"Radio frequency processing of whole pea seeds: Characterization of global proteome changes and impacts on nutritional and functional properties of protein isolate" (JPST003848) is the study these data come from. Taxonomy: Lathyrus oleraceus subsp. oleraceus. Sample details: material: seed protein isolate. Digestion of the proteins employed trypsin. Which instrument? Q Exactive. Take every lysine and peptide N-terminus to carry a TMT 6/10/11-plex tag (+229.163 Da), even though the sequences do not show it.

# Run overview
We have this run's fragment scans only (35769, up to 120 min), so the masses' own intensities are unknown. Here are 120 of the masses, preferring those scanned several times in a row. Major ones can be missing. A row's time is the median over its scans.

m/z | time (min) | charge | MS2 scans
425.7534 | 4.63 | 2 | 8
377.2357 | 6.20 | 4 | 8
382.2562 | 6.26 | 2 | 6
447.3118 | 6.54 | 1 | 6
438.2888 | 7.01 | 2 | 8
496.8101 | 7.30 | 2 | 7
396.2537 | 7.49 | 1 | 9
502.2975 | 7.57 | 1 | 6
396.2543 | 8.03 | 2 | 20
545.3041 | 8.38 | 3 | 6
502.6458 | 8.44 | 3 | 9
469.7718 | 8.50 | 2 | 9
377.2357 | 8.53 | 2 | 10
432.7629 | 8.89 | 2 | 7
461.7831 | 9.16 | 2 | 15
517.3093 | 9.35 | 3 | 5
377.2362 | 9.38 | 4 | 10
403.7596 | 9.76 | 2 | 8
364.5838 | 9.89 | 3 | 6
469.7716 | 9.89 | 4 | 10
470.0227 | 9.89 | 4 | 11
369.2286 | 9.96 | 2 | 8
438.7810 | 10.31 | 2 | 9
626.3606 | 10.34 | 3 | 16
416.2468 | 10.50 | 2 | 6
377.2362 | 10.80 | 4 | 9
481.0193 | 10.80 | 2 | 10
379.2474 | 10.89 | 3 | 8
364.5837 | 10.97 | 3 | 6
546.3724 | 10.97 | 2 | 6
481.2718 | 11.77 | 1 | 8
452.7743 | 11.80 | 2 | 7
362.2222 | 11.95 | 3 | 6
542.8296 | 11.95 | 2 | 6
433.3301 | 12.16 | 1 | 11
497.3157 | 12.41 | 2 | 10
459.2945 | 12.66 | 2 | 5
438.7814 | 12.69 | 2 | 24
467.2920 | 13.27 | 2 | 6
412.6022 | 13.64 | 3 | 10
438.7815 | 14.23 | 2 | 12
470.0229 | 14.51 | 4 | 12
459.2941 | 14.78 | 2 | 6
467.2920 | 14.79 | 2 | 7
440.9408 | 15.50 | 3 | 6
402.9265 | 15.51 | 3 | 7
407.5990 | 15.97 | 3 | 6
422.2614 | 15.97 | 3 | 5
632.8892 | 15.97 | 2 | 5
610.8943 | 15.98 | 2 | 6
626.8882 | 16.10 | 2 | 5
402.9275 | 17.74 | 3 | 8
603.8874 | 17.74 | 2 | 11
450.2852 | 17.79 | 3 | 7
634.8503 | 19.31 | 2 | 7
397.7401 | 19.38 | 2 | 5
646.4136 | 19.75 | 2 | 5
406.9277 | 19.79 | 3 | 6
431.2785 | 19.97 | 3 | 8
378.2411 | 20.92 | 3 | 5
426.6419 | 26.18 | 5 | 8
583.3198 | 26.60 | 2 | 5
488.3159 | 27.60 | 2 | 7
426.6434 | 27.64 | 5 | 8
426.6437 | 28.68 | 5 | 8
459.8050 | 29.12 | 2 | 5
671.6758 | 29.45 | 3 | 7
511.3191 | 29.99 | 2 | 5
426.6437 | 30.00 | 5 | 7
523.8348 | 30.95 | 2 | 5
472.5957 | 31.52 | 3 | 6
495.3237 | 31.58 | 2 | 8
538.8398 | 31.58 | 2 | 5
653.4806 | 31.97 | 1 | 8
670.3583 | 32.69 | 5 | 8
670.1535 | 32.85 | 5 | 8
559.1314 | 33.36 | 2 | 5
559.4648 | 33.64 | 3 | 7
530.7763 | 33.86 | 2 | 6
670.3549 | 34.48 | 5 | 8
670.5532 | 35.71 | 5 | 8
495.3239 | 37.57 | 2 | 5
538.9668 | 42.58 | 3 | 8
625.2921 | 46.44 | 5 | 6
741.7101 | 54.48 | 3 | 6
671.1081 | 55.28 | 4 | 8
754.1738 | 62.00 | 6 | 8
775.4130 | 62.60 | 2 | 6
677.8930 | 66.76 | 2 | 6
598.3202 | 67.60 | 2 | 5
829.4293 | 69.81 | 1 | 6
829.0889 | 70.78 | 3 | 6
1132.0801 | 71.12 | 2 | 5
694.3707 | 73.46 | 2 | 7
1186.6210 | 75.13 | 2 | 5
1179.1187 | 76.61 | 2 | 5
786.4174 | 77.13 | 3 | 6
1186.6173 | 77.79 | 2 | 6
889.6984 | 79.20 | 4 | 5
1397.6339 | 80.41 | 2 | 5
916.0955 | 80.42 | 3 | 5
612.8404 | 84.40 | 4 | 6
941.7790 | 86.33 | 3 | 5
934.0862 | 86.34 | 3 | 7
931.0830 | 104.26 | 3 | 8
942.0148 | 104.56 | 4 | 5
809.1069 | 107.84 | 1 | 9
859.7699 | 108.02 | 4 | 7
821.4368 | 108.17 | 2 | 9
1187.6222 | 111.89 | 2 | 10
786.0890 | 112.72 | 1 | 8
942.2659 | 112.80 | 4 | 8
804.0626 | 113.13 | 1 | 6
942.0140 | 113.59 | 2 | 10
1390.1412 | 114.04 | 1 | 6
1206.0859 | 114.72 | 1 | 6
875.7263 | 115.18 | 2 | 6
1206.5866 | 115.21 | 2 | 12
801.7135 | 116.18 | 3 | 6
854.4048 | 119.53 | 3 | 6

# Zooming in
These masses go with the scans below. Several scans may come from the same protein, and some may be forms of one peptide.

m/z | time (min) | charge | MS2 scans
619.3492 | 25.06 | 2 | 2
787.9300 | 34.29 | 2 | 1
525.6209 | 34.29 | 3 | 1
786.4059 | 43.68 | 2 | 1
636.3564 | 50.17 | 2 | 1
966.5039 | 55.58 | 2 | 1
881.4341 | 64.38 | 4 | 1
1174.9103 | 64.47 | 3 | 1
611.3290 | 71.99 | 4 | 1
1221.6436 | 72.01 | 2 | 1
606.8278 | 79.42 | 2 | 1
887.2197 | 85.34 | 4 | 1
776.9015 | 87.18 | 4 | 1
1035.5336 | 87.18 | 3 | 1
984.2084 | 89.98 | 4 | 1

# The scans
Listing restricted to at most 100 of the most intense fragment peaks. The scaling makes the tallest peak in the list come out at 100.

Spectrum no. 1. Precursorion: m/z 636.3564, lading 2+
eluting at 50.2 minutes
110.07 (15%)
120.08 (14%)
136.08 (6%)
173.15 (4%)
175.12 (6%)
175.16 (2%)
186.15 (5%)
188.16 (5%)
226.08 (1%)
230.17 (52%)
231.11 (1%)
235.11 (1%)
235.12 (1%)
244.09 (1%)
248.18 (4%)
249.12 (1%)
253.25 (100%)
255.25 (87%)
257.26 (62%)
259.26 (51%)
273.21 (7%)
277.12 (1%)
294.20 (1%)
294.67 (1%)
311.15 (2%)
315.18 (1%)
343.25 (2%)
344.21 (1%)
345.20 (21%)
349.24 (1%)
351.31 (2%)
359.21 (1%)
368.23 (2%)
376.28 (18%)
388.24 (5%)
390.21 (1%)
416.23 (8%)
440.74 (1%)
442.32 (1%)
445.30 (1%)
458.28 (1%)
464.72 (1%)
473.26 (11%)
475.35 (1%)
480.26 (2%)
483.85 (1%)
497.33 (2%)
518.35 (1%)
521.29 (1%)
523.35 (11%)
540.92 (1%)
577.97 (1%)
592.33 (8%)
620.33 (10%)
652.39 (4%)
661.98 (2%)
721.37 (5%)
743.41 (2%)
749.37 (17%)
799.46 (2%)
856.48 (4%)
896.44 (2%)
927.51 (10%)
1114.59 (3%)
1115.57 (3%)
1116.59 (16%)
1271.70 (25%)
Candidate peptides: {"DAGFEFK": "99%"}
Source protein: NAD-dependent epimerase/dehydratase domain-containing protein (KIW84_033836, A0A9D4Y2E9)
Fragment ions: {"y1": 376.28, "y2": 523.35, "y3": 652.39, "y4": 799.46, "y5": 856.48, "y6": 927.51, "b1": 345.20, "b2": 416.23, "b3": 473.26, "b4": 620.33, "b5": 749.37, "b6": 896.44, "a2": 388.24, "a4": 592.33, "a5": 721.37, "parent": 1271.70, "imm(F)": 120.08, "tag ion": 230.17}

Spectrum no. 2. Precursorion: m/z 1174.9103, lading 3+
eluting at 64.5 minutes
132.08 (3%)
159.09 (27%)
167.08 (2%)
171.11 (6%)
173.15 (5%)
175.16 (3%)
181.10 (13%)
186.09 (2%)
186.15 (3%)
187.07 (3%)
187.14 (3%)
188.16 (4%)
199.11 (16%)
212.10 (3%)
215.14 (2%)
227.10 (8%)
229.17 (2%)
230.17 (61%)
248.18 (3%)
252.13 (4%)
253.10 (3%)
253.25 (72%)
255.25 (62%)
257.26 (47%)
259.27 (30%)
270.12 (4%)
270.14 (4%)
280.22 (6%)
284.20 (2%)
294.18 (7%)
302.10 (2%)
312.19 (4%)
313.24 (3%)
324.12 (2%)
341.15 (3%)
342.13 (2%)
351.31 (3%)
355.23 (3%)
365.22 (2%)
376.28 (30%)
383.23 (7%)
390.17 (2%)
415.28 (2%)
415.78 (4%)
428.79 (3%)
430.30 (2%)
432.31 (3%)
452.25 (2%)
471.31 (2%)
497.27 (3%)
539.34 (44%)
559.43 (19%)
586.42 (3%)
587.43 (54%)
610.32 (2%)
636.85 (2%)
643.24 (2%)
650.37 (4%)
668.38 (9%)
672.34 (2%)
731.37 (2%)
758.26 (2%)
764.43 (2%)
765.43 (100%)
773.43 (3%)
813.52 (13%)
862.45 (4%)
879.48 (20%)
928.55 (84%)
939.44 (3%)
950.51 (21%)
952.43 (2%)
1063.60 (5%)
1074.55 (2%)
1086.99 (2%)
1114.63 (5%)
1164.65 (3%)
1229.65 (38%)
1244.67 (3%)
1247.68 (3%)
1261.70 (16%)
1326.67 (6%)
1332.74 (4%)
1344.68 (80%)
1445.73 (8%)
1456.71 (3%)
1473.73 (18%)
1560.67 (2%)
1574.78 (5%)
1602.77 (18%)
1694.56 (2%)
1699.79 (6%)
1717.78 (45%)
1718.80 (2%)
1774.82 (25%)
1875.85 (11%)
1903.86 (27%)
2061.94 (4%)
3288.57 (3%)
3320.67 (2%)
Candidate peptides: {"KPEDWDDEEDGEWTAPTIANPEYK": "99%"}
Source protein: Calreticulin (KIW84_064128, A0A9D4WAS3)
Fragment ions: {"y1": 376.28, "y2": 539.34, "y3": 668.38, "y4": 765.43, "y5": 879.48, "y6": 950.51, "y7": 1063.60, "y8": 1164.65, "y9": 1261.70, "y10": 1332.74, "b1": 587.43, "b3": 813.52, "b4": 928.55, "b5": 1114.63, "b6": 1229.65, "b7": 1344.68, "b8": 1473.73, "b9": 1602.77, "b11": 1774.82, "b12": 1903.86, "b12++": 952.43, "y3-H2O": 650.37, "y5-NH3": 862.45, "y9-NH3": 1244.67, "b7-H2O": 1326.67, "b8-NH3": 1456.71, "b10-H2O": 1699.79, "b14-H2O++": 1086.99, "a1": 559.43, "a8": 1445.73, "a9": 1574.78, "a12": 1875.85, "int PT-CO": 171.11, "int PT-H2O": 181.10, "int AN": 186.09, "int TI-CO": 187.14, "int PT": 199.11, "int NP": 212.10, "int TI": 215.14, "int PE": 227.10, "int TAP-H2O": 252.13, "int TAP": 270.14, "int PTI-H2O": 294.18, "int EDG": 302.10, "int PTI": 312.19, "int PED-H2O": 324.12, "int NPE": 341.15, "int PED": 342.13, "int APTI": 383.23, "int PEY": 390.17, "int PTIAN": 497.27, "int PEDWD": 643.24, "int PEDWDD": 758.26, "imm(W)": 159.09, "tag ion": 230.17}

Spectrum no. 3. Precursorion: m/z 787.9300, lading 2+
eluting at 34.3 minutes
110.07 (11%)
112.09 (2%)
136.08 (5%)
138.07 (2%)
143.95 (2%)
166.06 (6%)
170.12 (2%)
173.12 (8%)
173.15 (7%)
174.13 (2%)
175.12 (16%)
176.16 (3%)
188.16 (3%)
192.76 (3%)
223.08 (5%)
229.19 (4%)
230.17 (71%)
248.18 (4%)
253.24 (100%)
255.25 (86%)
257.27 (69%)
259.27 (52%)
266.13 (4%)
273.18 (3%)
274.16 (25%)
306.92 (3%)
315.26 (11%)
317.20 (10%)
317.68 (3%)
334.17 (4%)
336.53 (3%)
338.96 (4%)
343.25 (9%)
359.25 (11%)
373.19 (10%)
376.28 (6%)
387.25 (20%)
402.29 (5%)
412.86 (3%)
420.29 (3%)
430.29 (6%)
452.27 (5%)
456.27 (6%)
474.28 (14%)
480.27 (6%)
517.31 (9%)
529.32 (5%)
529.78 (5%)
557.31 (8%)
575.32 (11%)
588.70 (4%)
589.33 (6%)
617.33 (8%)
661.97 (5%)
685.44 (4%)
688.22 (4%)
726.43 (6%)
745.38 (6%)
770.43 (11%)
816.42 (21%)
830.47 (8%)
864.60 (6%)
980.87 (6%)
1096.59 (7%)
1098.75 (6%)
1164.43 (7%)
Candidate peptides: {"SYHQALEASIAR": "90%"}
Source protein: galactinol--sucrose galactosyltransferase (KIW84_062841, A0A9D5A611)
Fragment ions: {"y1": 175.12, "y5": 517.31, "y8": 830.47, "b1": 317.20, "b2": 480.27, "b3": 617.33, "b4": 745.38, "b5": 816.42, "b7++": 529.78, "a2": 452.27, "a3": 589.33, "imm(H)": 110.07, "imm(R-NH3)": 112.09, "imm(Y)": 136.08, "tag ion": 230.17}

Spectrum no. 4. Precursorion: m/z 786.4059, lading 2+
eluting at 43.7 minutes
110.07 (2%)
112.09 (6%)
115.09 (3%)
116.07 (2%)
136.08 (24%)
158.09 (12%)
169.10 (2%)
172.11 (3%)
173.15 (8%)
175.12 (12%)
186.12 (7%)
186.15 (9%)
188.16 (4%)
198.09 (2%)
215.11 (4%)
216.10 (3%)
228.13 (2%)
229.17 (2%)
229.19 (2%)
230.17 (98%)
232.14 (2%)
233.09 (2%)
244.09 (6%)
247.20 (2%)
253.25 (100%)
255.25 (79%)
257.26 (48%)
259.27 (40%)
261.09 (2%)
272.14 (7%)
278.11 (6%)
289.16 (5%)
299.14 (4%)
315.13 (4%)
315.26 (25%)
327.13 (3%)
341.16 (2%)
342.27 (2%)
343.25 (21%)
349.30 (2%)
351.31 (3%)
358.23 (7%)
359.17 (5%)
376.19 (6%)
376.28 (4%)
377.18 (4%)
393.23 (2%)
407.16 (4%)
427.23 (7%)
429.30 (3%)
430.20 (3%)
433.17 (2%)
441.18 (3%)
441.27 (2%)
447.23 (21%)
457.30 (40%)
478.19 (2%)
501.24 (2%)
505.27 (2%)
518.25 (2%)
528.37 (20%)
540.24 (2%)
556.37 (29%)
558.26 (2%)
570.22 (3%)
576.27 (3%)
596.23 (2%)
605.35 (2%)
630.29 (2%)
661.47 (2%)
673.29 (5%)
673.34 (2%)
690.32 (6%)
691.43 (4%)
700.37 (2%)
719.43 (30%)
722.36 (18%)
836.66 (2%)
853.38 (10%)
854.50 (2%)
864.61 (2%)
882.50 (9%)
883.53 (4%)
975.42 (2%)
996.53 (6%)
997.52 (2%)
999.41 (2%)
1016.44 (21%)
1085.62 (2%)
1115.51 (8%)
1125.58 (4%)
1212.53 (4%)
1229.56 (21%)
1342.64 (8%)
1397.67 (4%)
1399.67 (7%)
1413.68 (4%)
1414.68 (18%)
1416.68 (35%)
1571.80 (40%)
Candidate peptides: {"INVYYNEASGGR": "99%"}
Source protein: Tubulin beta chain (KIW84_050429, A0A9D4WJQ0)
Fragment ions: {"y1": 175.12, "y2": 232.14, "y3": 289.16, "y4": 376.19, "y5": 447.23, "y6": 576.27, "y7": 690.32, "y8": 853.38, "y9": 1016.44, "y10": 1115.51, "y10++": 558.26, "y11": 1229.56, "b1": 343.25, "b2": 457.30, "b3": 556.37, "b4": 719.43, "b5": 882.50, "b6": 996.53, "b7": 1125.58, "y1-NH3": 158.09, "y2-NH3": 215.11, "y3-NH3": 272.14, "y4-NH3": 359.17, "y5-NH3": 430.20, "y7-NH3": 673.29, "y9-NH3": 999.41, "y11-NH3": 1212.53, "a1": 315.26, "a2": 429.30, "a3": 528.37, "a4": 691.43, "a5": 854.50, "parent": 1571.80, "int ASG-H2O": 198.09, "int ASG": 216.10, "int NEA": 315.13, "int NVY": 377.18, "int YNE": 407.16, "int YYN": 441.18, "int YNEA": 478.19, "int NVYY": 540.24, "int YYNE": 570.22, "imm(R-NH3)": 112.09, "imm(Y)": 136.08, "tag ion": 230.17}

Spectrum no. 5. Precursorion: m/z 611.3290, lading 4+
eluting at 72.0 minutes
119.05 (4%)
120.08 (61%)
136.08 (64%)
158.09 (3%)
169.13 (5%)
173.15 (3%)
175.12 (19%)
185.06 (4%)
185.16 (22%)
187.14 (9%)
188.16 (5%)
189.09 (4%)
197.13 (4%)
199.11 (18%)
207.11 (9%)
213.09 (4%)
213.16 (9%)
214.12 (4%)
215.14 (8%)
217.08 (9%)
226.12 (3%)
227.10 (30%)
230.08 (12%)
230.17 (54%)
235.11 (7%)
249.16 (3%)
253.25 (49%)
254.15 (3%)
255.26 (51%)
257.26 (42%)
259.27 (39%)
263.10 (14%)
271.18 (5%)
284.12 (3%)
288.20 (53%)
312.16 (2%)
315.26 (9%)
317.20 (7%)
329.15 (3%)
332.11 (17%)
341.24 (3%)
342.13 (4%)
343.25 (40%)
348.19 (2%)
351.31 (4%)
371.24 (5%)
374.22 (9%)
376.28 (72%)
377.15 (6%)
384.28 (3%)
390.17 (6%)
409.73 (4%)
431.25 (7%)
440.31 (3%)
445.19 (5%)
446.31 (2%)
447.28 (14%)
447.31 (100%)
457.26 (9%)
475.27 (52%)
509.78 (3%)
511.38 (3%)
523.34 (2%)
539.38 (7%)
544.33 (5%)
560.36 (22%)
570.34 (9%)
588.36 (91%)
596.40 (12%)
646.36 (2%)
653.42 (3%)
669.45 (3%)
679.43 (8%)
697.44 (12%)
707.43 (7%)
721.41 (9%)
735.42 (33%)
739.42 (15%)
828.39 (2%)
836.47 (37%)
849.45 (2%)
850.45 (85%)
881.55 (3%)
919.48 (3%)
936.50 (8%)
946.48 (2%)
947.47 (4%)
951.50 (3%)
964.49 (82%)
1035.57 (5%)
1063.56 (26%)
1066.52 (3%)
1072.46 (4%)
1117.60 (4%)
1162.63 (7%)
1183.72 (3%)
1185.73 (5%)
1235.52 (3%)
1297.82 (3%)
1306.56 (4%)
Candidate peptides: {"SGTLFDNVVITDDPEYAK": "99%"}
Source protein: Calreticulin (KIW84_064128, A0A9D4WAS3)
Fragment ions: {"y1": 376.28, "y2": 447.31, "y4": 739.42, "y5": 836.47, "y6": 951.50, "y7": 1066.52, "b1": 317.20, "b2": 374.22, "b3": 475.27, "b4": 588.36, "b5": 735.42, "b6": 850.45, "b7": 964.49, "b8": 1063.56, "b9": 1162.63, "y4-H2O": 721.41, "y5-H2O++": 409.73, "b3-H2O": 457.26, "b4-H2O": 570.34, "b7-H2O": 946.48, "b7-NH3": 947.47, "a3": 447.28, "a4": 560.36, "a5": 707.43, "a7": 936.50, "a8": 1035.57, "int VI-CO": 185.16, "int TL-CO": 187.14, "int TD-CO": 189.09, "int TL-H2O": 197.13, "int PE-CO": 199.11, "int YA-CO": 207.11, "int DP": 213.09, "int VI": 213.16, "int NV": 214.12, "int TL": 215.14, "int TD": 217.08, "int PE": 227.10, "int DN": 230.08, "int YA": 235.11, "int FD": 263.10, "int DNV": 329.15, "int TDD": 332.11, "int DPE": 342.13, "int FDN": 377.15, "int PEY": 390.17, "int ITDD": 445.19, "imm(F)": 120.08, "imm(Y)": 136.08, "tag ion": 230.17}

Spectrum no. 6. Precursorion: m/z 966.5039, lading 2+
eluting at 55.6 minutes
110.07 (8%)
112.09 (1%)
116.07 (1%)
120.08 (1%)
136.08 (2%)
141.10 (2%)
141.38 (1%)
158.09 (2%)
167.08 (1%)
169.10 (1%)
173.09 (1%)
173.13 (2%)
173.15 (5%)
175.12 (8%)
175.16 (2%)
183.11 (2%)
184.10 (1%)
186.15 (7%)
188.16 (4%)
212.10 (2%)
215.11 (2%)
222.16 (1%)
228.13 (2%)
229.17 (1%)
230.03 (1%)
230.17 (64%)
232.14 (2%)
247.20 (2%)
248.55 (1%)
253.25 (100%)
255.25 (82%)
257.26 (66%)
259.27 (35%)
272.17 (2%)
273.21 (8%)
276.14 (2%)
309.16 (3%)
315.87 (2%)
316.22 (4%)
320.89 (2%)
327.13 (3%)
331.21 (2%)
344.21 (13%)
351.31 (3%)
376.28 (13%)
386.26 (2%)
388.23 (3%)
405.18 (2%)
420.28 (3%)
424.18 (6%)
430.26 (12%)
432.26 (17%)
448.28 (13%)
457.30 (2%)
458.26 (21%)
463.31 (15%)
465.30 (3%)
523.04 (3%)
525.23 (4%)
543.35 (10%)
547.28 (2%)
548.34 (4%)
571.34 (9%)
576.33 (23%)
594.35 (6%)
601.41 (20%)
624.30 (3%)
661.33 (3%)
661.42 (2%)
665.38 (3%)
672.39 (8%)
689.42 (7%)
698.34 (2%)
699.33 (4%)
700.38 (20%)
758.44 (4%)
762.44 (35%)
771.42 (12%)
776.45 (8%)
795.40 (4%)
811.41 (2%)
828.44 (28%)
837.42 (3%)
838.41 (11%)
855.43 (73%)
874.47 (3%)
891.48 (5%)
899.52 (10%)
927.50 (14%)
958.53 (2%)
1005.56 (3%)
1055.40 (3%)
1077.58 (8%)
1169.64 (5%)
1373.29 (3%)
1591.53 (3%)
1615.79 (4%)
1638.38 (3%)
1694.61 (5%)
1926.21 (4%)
Candidate peptides: {"AFQLSVSDPPNDTVGR": "99%"}
Source protein: 26S proteasome non-ATPase regulatory subunit 4 homolog (KIW84_043059, A0A9D5AU64)
Fragment ions: {"y1": 175.12, "y2": 232.14, "y3": 331.21, "y4": 432.26, "y5": 547.28, "y6": 661.33, "y8": 855.43, "b2": 448.28, "b3": 576.33, "b4": 689.42, "b5": 776.45, "b8": 1077.58, "y1-NH3": 158.09, "y2-NH3": 215.11, "y8-H2O": 837.42, "y8-NH3": 838.41, "b2-H2O": 430.26, "b4-NH3": 672.39, "b5-H2O": 758.44, "a1": 273.21, "a2": 420.28, "a3": 548.34, "a4": 661.42, "int PPN": 309.16, "int PND": 327.13, "int DPPN": 424.18, "int PPNDT": 525.23, "int PPNDTV": 624.30, "imm(R-NH3)": 112.09, "imm(F)": 120.08, "tag ion": 230.17}
Probably mixed in: NNLEAGVIEPAMSK, 2+, precursor 966.04. Ions: y1 376.28, b2 458.26, y2 463.31, b3 571.34, y3 594.35, y4 665.38, b4 700.38, y5 762.44, b5 771.42, b6 828.44, y6 891.48, b7 927.50, b9 1169.64

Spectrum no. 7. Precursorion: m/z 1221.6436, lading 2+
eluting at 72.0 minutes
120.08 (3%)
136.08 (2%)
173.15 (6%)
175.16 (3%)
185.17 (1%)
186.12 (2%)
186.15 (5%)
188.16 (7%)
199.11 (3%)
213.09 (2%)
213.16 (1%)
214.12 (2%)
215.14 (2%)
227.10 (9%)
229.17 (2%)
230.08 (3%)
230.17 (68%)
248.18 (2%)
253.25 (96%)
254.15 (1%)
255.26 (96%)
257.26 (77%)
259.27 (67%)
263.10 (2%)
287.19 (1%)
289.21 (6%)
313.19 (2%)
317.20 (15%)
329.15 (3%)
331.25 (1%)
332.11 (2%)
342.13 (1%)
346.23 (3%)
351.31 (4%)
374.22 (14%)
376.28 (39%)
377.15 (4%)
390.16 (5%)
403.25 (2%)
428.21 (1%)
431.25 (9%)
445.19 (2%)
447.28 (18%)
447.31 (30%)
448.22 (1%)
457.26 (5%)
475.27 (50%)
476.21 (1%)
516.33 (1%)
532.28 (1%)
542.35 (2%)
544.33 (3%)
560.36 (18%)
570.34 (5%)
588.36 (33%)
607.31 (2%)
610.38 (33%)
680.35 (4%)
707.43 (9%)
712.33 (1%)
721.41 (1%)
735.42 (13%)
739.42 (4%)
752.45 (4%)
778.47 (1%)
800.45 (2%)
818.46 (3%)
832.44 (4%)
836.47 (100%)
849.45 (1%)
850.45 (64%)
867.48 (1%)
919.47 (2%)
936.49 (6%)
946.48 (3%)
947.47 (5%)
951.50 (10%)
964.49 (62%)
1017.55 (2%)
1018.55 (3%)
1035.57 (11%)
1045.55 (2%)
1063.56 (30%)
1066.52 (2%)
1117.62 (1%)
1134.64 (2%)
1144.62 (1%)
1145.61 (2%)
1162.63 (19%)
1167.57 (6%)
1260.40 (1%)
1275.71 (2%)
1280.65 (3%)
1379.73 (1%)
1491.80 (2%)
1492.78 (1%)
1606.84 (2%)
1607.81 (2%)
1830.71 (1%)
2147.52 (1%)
The same neutral mass as scan 5, in a different charge state and at about the same time. Shared peaks include that scan's b8, b9, y1, y2, y4, y5, y6 and y7.
Candidate peptides: {"SGTLFDNVVITDDPEYAK": "99%"}
Source protein: Calreticulin (KIW84_064128, A0A9D4WAS3)
Fragment ions: {"y1": 376.28, "y2": 447.31, "y3": 610.38, "y4": 739.42, "y5": 836.47, "y6": 951.50, "y7": 1066.52, "y8": 1167.57, "y9": 1280.65, "y10": 1379.73, "b1": 317.20, "b2": 374.22, "b3": 475.27, "b4": 588.36, "b5": 735.42, "b6": 850.45, "b7": 964.49, "b8": 1063.56, "b9": 1162.63, "b10": 1275.71, "y4-H2O": 721.41, "y5-H2O": 818.46, "b3-H2O": 457.26, "b4-H2O": 570.34, "b6-H2O": 832.44, "b7-H2O": 946.48, "b7-NH3": 947.47, "b8-H2O": 1045.55, "b9-H2O": 1144.62, "b9-NH3": 1145.61, "a1": 289.21, "a2": 346.23, "a3": 447.28, "a4": 560.36, "a5": 707.43, "a7": 936.49, "a8": 1035.57, "a9": 1134.64, "int VI-CO": 185.17, "int NV-CO": 186.12, "int PE-CO": 199.11, "int DP": 213.09, "int VI": 213.16, "int NV": 214.12, "int TL": 215.14, "int PE": 227.10, "int DN": 230.08, "int FD": 263.10, "int NVV": 313.19, "int DNV": 329.15, "int TDD": 332.11, "int DPE": 342.13, "int FDN": 377.15, "int PEY": 390.16, "int DNVV": 428.21, "int ITDD": 445.19, "int FDNV": 476.21, "imm(F)": 120.08, "imm(Y)": 136.08, "tag ion": 230.17}

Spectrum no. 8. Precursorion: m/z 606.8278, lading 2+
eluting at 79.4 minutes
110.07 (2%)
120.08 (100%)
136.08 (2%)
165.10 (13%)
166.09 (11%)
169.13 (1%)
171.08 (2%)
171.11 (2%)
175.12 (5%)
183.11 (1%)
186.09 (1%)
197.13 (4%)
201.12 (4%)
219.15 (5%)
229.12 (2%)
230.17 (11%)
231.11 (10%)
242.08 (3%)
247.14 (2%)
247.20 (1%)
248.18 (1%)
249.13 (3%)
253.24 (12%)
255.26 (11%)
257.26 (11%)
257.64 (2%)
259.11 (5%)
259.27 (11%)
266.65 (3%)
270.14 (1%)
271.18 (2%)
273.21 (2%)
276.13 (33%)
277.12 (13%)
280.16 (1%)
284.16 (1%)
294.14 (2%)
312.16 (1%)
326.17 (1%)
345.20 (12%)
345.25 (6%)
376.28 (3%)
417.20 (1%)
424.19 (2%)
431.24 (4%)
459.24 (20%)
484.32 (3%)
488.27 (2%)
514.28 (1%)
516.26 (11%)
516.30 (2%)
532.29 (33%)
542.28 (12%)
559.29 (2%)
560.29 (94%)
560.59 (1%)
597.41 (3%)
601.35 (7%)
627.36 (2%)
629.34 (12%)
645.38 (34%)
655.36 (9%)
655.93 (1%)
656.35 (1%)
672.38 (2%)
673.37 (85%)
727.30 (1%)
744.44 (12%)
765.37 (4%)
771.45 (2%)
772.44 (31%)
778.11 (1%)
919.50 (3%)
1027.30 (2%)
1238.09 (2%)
Candidate peptides: {"DNTLVFQF": "99%"}
Source protein: Calreticulin (KIW84_064128, A0A9D4WAS3)
Fragment ions: {"y1": 166.09, "y2": 294.14, "b1": 345.20, "b2": 459.24, "b3": 560.29, "b4": 673.37, "b5": 772.44, "b6": 919.50, "y2-H2O": 276.13, "y2-NH3": 277.12, "y3-NH3": 424.19, "b3-H2O": 542.28, "b4-H2O": 655.36, "a2": 431.24, "a3": 532.29, "a4": 645.38, "a5": 744.44, "int VF-CO": 219.15, "int VF": 247.14, "imm(F)": 120.08, "tag ion": 230.17}

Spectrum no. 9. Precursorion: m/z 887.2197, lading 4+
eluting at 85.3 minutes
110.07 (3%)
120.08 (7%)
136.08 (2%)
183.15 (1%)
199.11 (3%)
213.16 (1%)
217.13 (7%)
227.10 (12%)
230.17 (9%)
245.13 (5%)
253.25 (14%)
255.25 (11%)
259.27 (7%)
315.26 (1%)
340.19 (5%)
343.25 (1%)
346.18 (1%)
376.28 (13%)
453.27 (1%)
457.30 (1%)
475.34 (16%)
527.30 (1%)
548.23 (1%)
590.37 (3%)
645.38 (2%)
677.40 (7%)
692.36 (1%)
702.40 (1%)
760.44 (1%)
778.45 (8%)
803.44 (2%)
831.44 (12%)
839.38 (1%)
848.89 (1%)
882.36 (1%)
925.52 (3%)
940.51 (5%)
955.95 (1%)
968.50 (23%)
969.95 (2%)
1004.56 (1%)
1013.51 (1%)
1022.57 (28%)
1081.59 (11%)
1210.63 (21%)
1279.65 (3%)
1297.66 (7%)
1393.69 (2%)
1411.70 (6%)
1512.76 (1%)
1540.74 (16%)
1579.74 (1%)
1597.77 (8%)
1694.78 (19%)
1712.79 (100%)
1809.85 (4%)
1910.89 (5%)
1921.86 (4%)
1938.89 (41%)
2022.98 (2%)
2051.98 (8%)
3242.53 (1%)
Candidate peptides: {"LNTSGEHLESNEGDPELLVFIPFTSDVK": "99%"}
Source protein: PITH domain-containing protein (KIW84_015153, A0A9D5H072)
Fragment ions: {"y1": 376.28, "y2": 475.34, "y3": 590.37, "y4": 677.40, "y5": 778.45, "y6": 925.52, "y7": 1022.57, "b1": 343.25, "b2": 457.30, "b4": 645.38, "b5": 702.40, "b6": 831.44, "b7": 968.50, "b8": 1081.59, "b9": 1210.63, "b10": 1297.66, "b11": 1411.70, "b12": 1540.74, "b13": 1597.77, "b14": 1712.79, "b15": 1809.85, "b16": 1938.89, "b16++": 969.95, "b17": 2051.98, "y5-H2O": 760.44, "y7-H2O": 1004.56, "b10-H2O": 1279.65, "b11-H2O": 1393.69, "b14-H2O": 1694.78, "b16-NH3": 1921.86, "a1": 315.26, "a6": 803.44, "a7": 940.51, "a12": 1512.76, "a16": 1910.89, "int PE-CO": 199.11, "int LV": 213.16, "int PF-CO": 217.13, "int PE": 227.10, "int PF": 245.13, "int PEL": 340.19, "int PFT": 346.18, "int PELL": 453.27, "int PFTSD": 548.23, "imm(H)": 110.07, "imm(F)": 120.08, "tag ion": 230.17}

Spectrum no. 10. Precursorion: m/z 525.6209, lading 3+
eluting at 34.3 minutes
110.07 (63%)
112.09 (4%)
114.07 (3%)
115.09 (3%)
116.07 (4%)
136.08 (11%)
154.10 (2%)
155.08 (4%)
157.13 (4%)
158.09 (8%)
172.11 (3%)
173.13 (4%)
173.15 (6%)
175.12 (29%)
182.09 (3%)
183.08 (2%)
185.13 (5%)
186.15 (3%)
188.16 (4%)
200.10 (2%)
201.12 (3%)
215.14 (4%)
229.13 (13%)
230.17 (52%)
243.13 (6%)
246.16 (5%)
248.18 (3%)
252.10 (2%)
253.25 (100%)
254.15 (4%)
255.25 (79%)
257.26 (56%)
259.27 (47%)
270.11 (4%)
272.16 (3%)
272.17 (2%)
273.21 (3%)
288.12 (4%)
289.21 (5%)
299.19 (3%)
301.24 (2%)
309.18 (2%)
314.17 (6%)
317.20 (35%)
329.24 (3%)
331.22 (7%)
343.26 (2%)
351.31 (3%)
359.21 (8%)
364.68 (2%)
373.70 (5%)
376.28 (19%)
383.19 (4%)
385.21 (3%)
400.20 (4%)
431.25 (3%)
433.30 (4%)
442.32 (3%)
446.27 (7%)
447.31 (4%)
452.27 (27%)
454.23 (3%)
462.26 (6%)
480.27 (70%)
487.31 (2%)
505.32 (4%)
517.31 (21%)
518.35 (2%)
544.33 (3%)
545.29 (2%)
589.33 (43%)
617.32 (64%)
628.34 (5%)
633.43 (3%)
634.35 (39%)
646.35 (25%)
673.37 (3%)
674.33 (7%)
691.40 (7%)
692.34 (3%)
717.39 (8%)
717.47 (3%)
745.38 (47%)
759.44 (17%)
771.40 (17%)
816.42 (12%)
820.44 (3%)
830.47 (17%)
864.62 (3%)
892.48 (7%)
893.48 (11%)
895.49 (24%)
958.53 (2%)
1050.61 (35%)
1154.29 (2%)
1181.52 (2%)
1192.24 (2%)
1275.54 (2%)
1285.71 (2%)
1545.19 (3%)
Same neutral mass as scan 3, in a different charge state and at about the same time. The peaks in common include that scan's b1, b2, b3, b4, b5, y1, y5 and y8.
Candidate peptides: {"SYHQALEASIAR": "99%"}
Source protein: galactinol--sucrose galactosyltransferase (KIW84_062841, A0A9D5A611)
Fragment ions: {"y1": 175.12, "y2": 246.16, "y4": 446.27, "y5": 517.31, "y6": 646.35, "y7": 759.44, "y8": 830.47, "y9": 958.53, "b1": 317.20, "b2": 480.27, "b3": 617.32, "b4": 745.38, "b5": 816.42, "y1-NH3": 158.09, "y2-NH3": 229.13, "y6-H2O": 628.34, "b2-H2O": 462.26, "b4-NH3++": 364.68, "b5-NH3++": 400.20, "a1": 289.21, "a2": 452.27, "a3": 589.33, "a4": 717.39, "int AL-CO": 157.13, "int QA-CO": 172.11, "int SI-CO": 173.13, "int AL": 185.13, "int QA": 200.10, "int SI": 201.12, "int LE-CO": 215.14, "int LE": 243.13, "int ASI-H2O": 254.15, "int EAS-H2O": 270.11, "int ASI": 272.16, "int EAS": 288.12, "int ALE": 314.17, "int ALEA": 385.21, "imm(H)": 110.07, "imm(R-NH3)": 112.09, "imm(Y)": 136.08, "tag ion": 230.17}

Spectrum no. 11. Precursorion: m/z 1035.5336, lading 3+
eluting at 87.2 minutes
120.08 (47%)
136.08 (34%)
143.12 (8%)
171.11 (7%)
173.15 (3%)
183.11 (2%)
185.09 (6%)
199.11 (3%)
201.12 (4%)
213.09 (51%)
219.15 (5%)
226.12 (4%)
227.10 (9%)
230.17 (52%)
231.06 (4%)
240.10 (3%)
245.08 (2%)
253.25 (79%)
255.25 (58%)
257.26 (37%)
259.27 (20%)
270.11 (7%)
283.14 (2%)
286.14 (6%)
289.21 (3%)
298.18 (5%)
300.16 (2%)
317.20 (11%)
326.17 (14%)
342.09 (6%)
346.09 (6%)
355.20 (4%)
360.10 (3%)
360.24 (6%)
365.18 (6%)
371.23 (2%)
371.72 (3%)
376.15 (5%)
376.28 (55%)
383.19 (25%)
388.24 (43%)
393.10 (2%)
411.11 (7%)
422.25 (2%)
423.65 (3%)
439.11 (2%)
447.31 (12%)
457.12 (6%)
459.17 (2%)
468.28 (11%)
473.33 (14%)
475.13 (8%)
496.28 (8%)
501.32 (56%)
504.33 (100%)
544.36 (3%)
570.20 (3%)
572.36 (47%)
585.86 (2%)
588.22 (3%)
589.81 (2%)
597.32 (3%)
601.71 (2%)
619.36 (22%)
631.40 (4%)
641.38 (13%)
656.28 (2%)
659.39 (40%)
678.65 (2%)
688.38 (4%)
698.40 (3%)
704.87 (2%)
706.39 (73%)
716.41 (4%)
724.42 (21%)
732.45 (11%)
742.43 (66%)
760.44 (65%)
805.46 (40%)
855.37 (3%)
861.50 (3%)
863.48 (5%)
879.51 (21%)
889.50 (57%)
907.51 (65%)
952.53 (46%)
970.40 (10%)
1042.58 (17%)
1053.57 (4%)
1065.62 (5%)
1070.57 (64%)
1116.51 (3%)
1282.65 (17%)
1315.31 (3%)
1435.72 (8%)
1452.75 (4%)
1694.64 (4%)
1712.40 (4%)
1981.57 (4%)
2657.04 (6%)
Candidate peptides: {"SAIASTFYPDLGIEDDDIFVSDGAK": "99%"}
Source protein: Aminotransferase class I/classII large domain-containing protein (KIW84_072703, A0A9D4ZXV3)
Fragment ions: {"y1": 376.28, "y2": 447.31, "y3": 504.33, "y4": 619.36, "y5": 706.39, "y6": 805.46, "y7": 952.53, "y8": 1065.62, "b1": 317.20, "b2": 388.24, "b3": 501.32, "b4": 572.36, "b5": 659.39, "b6": 760.44, "b7": 907.51, "b8": 1070.57, "b10": 1282.65, "b12": 1452.75, "y5-H2O": 688.38, "b5-H2O": 641.38, "b6-H2O": 742.43, "b7-H2O": 889.50, "a1": 289.21, "a2": 360.24, "a3": 473.33, "a4": 544.36, "a5": 631.40, "a6": 732.45, "a7": 879.51, "a8": 1042.58, "int LG-CO": 143.12, "int LG": 171.11, "int PD-CO": 185.09, "int PD": 213.09, "int DD": 231.06, "int ED": 245.08, "int DLG": 286.14, "int GIE": 300.16, "int PDL": 326.17, "int EDD-H2O": 342.09, "int DDD": 346.09, "int EDD": 360.10, "int YPD": 376.15, "int PDLG": 383.19, "int DDDI": 459.17, "int EDDD": 475.13, "int PDLGI": 496.28, "imm(F)": 120.08, "imm(Y)": 136.08, "tag ion": 230.17}

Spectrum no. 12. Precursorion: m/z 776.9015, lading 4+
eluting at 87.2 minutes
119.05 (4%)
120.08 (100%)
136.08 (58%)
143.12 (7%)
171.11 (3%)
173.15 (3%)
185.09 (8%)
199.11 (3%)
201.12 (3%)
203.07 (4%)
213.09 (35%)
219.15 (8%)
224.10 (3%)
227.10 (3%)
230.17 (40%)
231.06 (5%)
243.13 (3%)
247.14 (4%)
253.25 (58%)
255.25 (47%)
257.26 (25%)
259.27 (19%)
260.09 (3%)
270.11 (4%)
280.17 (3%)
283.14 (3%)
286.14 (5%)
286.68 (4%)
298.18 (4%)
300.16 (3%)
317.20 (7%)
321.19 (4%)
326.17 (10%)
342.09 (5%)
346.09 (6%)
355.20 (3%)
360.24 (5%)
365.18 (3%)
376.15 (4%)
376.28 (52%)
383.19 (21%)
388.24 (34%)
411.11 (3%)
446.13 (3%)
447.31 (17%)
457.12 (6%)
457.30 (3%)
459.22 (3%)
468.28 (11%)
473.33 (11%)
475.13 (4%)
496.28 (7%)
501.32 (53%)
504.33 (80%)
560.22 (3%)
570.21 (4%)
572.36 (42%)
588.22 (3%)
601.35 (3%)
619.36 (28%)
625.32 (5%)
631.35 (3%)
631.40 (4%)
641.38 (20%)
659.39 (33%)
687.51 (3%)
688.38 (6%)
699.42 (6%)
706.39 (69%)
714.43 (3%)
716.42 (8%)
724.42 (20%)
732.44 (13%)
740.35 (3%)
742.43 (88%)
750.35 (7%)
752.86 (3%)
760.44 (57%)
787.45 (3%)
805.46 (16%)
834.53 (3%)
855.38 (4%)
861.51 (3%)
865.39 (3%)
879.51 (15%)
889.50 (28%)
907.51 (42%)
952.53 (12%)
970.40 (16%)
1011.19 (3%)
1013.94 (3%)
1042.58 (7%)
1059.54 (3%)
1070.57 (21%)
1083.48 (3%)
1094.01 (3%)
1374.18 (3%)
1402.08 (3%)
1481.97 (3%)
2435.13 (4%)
Same neutral mass as scan 11, at another charge and at about the same time. Shared peaks include that scan's b8, y1, y2, y3, y4, y5, y6 and y7.
Candidate peptides: {"SAIASTFYPDLGIEDDDIFVSDGAK": "99%"}
Source protein: Aminotransferase class I/classII large domain-containing protein (KIW84_072703, A0A9D4ZXV3)
Fragment ions: {"y1": 376.28, "y2": 447.31, "y3": 504.33, "y4": 619.36, "y5": 706.39, "y6": 805.46, "y7": 952.53, "b1": 317.20, "b2": 388.24, "b3": 501.32, "b4": 572.36, "b5": 659.39, "b6": 760.44, "b7": 907.51, "b8": 1070.57, "y4-H2O": 601.35, "y5-H2O": 688.38, "y6-H2O": 787.45, "b5-H2O": 641.38, "b6-H2O": 742.43, "b7-H2O": 889.50, "a2": 360.24, "a3": 473.33, "a5": 631.40, "a6": 732.44, "a7": 879.51, "a8": 1042.58, "int LG-CO": 143.12, "int LG": 171.11, "int PD-CO": 185.09, "int SD": 203.07, "int PD": 213.09, "int FV-CO": 219.15, "int DD": 231.06, "int IE": 243.13, "int FV": 247.14, "int SDG": 260.09, "int DLG": 286.14, "int GIE": 300.16, "int PDL": 326.17, "int DDD": 346.09, "int YPD": 376.15, "int PDLG": 383.19, "int EDDD": 475.13, "int PDLGI": 496.28, "int PDLGIE": 625.32, "imm(F)": 120.08, "imm(Y)": 136.08, "tag ion": 230.17}

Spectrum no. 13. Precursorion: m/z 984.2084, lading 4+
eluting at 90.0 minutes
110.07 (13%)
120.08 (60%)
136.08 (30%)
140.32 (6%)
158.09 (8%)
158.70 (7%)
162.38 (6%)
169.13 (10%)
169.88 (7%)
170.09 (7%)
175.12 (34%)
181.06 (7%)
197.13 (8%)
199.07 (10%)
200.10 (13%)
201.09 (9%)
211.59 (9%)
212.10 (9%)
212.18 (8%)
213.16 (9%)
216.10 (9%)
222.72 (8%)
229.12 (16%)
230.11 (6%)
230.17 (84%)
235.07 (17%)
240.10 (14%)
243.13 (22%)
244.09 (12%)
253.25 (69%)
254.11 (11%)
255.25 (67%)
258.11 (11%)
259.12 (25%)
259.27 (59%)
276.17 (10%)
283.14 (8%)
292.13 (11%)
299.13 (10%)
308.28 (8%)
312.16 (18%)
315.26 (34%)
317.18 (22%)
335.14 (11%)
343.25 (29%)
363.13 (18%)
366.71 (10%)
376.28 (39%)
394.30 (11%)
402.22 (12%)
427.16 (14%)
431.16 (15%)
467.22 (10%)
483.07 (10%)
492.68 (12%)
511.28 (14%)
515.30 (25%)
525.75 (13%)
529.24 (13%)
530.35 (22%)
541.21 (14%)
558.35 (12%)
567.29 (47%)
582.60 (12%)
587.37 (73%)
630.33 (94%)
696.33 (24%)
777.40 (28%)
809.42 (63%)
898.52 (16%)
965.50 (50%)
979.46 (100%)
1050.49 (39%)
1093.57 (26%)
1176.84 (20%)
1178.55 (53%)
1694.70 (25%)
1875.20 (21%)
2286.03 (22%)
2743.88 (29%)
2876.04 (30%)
Candidate peptides: {"DGIDFSDAQSMQAIQEWDLAENM(ox)QGVLEYQTR": "55%", "DGIDFSDAQSM(ox)QAIQEWDLAENMQGVLEYQTR": "35%"}
Source protein: PITH domain-containing protein (KIW84_015153, A0A9D5H072)
Fragment ions, taking the likeliest candidate: {"y1": 175.12, "y2": 276.17, "y4": 567.29, "y5": 696.33, "y6": 809.42, "y8": 965.50, "y9": 1093.57, "b2": 402.22, "b3": 515.30, "b4": 630.33, "b5": 777.40, "b7": 979.46, "b8": 1050.49, "b9": 1178.55, "y1-NH3": 158.09, "imm(F)": 120.08, "imm(Y)": 136.08, "tag ion": 230.17}

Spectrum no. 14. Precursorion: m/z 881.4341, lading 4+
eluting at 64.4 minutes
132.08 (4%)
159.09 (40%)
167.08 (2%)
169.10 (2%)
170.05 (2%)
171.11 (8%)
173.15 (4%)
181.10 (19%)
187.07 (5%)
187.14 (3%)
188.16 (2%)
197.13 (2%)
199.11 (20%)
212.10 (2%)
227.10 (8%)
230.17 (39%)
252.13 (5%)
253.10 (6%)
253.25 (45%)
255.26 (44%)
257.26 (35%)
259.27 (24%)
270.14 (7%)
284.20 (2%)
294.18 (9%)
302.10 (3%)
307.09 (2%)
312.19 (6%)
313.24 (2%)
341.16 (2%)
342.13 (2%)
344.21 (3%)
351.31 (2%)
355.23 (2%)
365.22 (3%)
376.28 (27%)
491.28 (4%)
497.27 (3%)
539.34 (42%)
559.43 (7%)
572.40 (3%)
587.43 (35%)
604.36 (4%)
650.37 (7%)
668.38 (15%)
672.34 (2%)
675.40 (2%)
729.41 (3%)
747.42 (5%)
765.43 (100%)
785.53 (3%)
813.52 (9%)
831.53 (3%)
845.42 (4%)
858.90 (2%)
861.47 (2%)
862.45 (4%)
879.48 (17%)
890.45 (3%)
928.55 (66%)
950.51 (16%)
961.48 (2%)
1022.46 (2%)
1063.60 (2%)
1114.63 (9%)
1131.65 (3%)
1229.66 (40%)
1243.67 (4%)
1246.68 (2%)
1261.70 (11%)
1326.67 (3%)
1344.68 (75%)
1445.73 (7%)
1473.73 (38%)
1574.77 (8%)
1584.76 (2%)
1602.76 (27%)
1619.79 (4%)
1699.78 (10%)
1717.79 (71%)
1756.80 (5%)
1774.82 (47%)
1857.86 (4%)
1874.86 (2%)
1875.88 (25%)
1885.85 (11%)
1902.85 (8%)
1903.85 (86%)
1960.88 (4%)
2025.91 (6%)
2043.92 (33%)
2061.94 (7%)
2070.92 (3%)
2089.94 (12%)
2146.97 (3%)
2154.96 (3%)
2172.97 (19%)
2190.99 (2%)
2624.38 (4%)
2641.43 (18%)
Same neutral mass as scan 2, in a different charge state and at about the same time. Shared peaks include scan 2's y1, y2, y3, y4, y5, y6, y7 and y9.
Candidate peptides: {"KPEDWDDEEDGEWTAPTIANPEYK": "99%"}
Source protein: Calreticulin (KIW84_064128, A0A9D4WAS3)
Fragment ions: {"y1": 376.28, "y2": 539.34, "y3": 668.38, "y4": 765.43, "y5": 879.48, "y6": 950.51, "y7": 1063.60, "y9": 1261.70, "b1": 587.43, "b3": 813.52, "b4": 928.55, "b5": 1114.63, "b6": 1229.66, "b7": 1344.68, "b8": 1473.73, "b9": 1602.76, "b10": 1717.79, "b11": 1774.82, "b12": 1903.85, "b13": 2089.94, "b14": 2190.99, "y3-H2O": 650.37, "y4-H2O": 747.42, "y5-H2O": 861.47, "y5-NH3": 862.45, "b7-H2O": 1326.67, "b9-H2O": 1584.76, "b10-H2O": 1699.78, "b11-H2O": 1756.80, "b12-H2O": 1885.85, "b14-H2O": 2172.97, "a1": 559.43, "a3": 785.53, "a8": 1445.73, "a9": 1574.77, "a13": 2061.94, "int AP": 169.10, "int PT-CO": 171.11, "int PT-H2O": 181.10, "int PT": 199.11, "int NP": 212.10, "int PE": 227.10, "int TAP-H2O": 252.13, "int TAP": 270.14, "int PTI-H2O": 294.18, "int EDG": 302.10, "int PTI": 312.19, "int PED": 342.13, "int PTIAN": 497.27, "imm(W)": 159.09, "tag ion": 230.17}

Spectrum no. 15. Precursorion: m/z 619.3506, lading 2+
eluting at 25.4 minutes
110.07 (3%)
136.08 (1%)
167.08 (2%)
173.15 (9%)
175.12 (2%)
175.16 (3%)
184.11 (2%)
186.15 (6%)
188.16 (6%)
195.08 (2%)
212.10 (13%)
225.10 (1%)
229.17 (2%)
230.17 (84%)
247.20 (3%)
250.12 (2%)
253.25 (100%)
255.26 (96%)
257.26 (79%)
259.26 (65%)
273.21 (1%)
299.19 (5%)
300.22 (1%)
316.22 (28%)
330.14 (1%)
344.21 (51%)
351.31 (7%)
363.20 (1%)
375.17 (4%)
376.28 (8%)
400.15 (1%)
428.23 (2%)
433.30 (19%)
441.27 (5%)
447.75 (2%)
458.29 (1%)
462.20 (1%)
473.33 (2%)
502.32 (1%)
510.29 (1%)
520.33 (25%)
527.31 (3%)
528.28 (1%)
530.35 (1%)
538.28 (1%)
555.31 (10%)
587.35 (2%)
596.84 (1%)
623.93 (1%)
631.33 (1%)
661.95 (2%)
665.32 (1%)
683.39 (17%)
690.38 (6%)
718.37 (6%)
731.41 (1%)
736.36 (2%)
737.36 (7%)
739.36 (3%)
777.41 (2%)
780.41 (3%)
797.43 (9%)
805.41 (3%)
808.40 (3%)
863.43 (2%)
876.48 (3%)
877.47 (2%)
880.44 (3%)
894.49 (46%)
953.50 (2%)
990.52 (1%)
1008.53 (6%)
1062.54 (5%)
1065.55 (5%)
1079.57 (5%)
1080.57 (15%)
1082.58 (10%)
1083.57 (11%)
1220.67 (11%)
Candidate peptides: {"NPNYSGK": "99%"}
Source protein: Calreticulin (KIW84_064128, A0A9D4WAS3)
Fragment ions: {"y1": 376.28, "y2": 433.30, "y3": 520.33, "y4": 683.39, "y5": 797.43, "y6": 894.49, "y6++": 447.75, "b1": 344.21, "b2": 441.27, "b3": 555.31, "b4": 718.37, "b5": 805.41, "y3-H2O": 502.32, "y5-NH3": 780.41, "y6-H2O": 876.48, "y6-NH3": 877.47, "b3-NH3": 538.28, "a1": 316.22, "a3": 527.31, "a4": 690.38, "a5": 777.41, "int PNY": 375.17, "int PNYS": 462.20, "imm(Y)": 136.08, "tag ion": 230.17}

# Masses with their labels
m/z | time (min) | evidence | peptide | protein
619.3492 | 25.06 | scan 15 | NPNYSGK | Calreticulin (A0A9D4WAS3)
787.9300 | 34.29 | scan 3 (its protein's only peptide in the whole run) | SYHQALEASIAR | galactinol--sucrose galactosyltransferase (A0A9D5A611) (rests on one peptide)
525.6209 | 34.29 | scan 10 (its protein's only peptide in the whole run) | SYHQALEASIAR | galactinol--sucrose galactosyltransferase (A0A9D5A611) (rests on one peptide)
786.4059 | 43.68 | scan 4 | INVYYNEASGGR | Tubulin beta chain (A0A9D4WJQ0)
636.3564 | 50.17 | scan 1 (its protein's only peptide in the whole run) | DAGFEFK | NAD-dependent epimerase/dehydratase domain-containing protein (A0A9D4Y2E9) (rests on one peptide)
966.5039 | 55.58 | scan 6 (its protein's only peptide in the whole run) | AFQLSVSDPPNDTVGR | 26S proteasome non-ATPase regulatory subunit 4 homolog (A0A9D5AU64) (rests on one peptide)
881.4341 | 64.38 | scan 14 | KPEDWDDEEDGEWTAPTIANPEYK | Calreticulin (A0A9D4WAS3)
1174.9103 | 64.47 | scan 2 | KPEDWDDEEDGEWTAPTIANPEYK | Calreticulin (A0A9D4WAS3)
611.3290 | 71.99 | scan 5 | SGTLFDNVVITDDPEYAK | Calreticulin (A0A9D4WAS3)
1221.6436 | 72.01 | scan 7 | SGTLFDNVVITDDPEYAK | Calreticulin (A0A9D4WAS3)
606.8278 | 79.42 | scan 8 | DNTLVFQF | Calreticulin (A0A9D4WAS3)
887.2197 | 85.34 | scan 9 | LNTSGEHLESNEGDPELLVFIPFTSDVK | PITH domain-containing protein (A0A9D5H072)
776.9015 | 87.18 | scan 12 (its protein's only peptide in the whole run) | SAIASTFYPDLGIEDDDIFVSDGAK | Aminotransferase class I/classII large domain-containing protein (A0A9D4ZXV3) (rests on one peptide)
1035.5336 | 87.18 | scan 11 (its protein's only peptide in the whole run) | SAIASTFYPDLGIEDDDIFVSDGAK | Aminotransferase class I/classII large domain-containing protein (A0A9D4ZXV3) (rests on one peptide)
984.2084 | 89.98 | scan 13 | DGIDFSDAQSMQAIQEWDLAENM(ox)QGVLEYQTR (site uncertain) | PITH domain-containing protein (A0A9D5H072)

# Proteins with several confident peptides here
- Scans 2, 5, 7, 8, 14 and 15: 4 peptides of Calreticulin (KIW84_064128, A0A9D4WAS3). These scans cover residues 93-100, 255-278, 288-294 and 328-345 of its 419 residues.
- Scans 9 and 13: 2 peptides of PITH domain-containing protein (KIW84_015153, A0A9D5H072). These scans cover residues 51-78 and 103-134 of its 204 residues.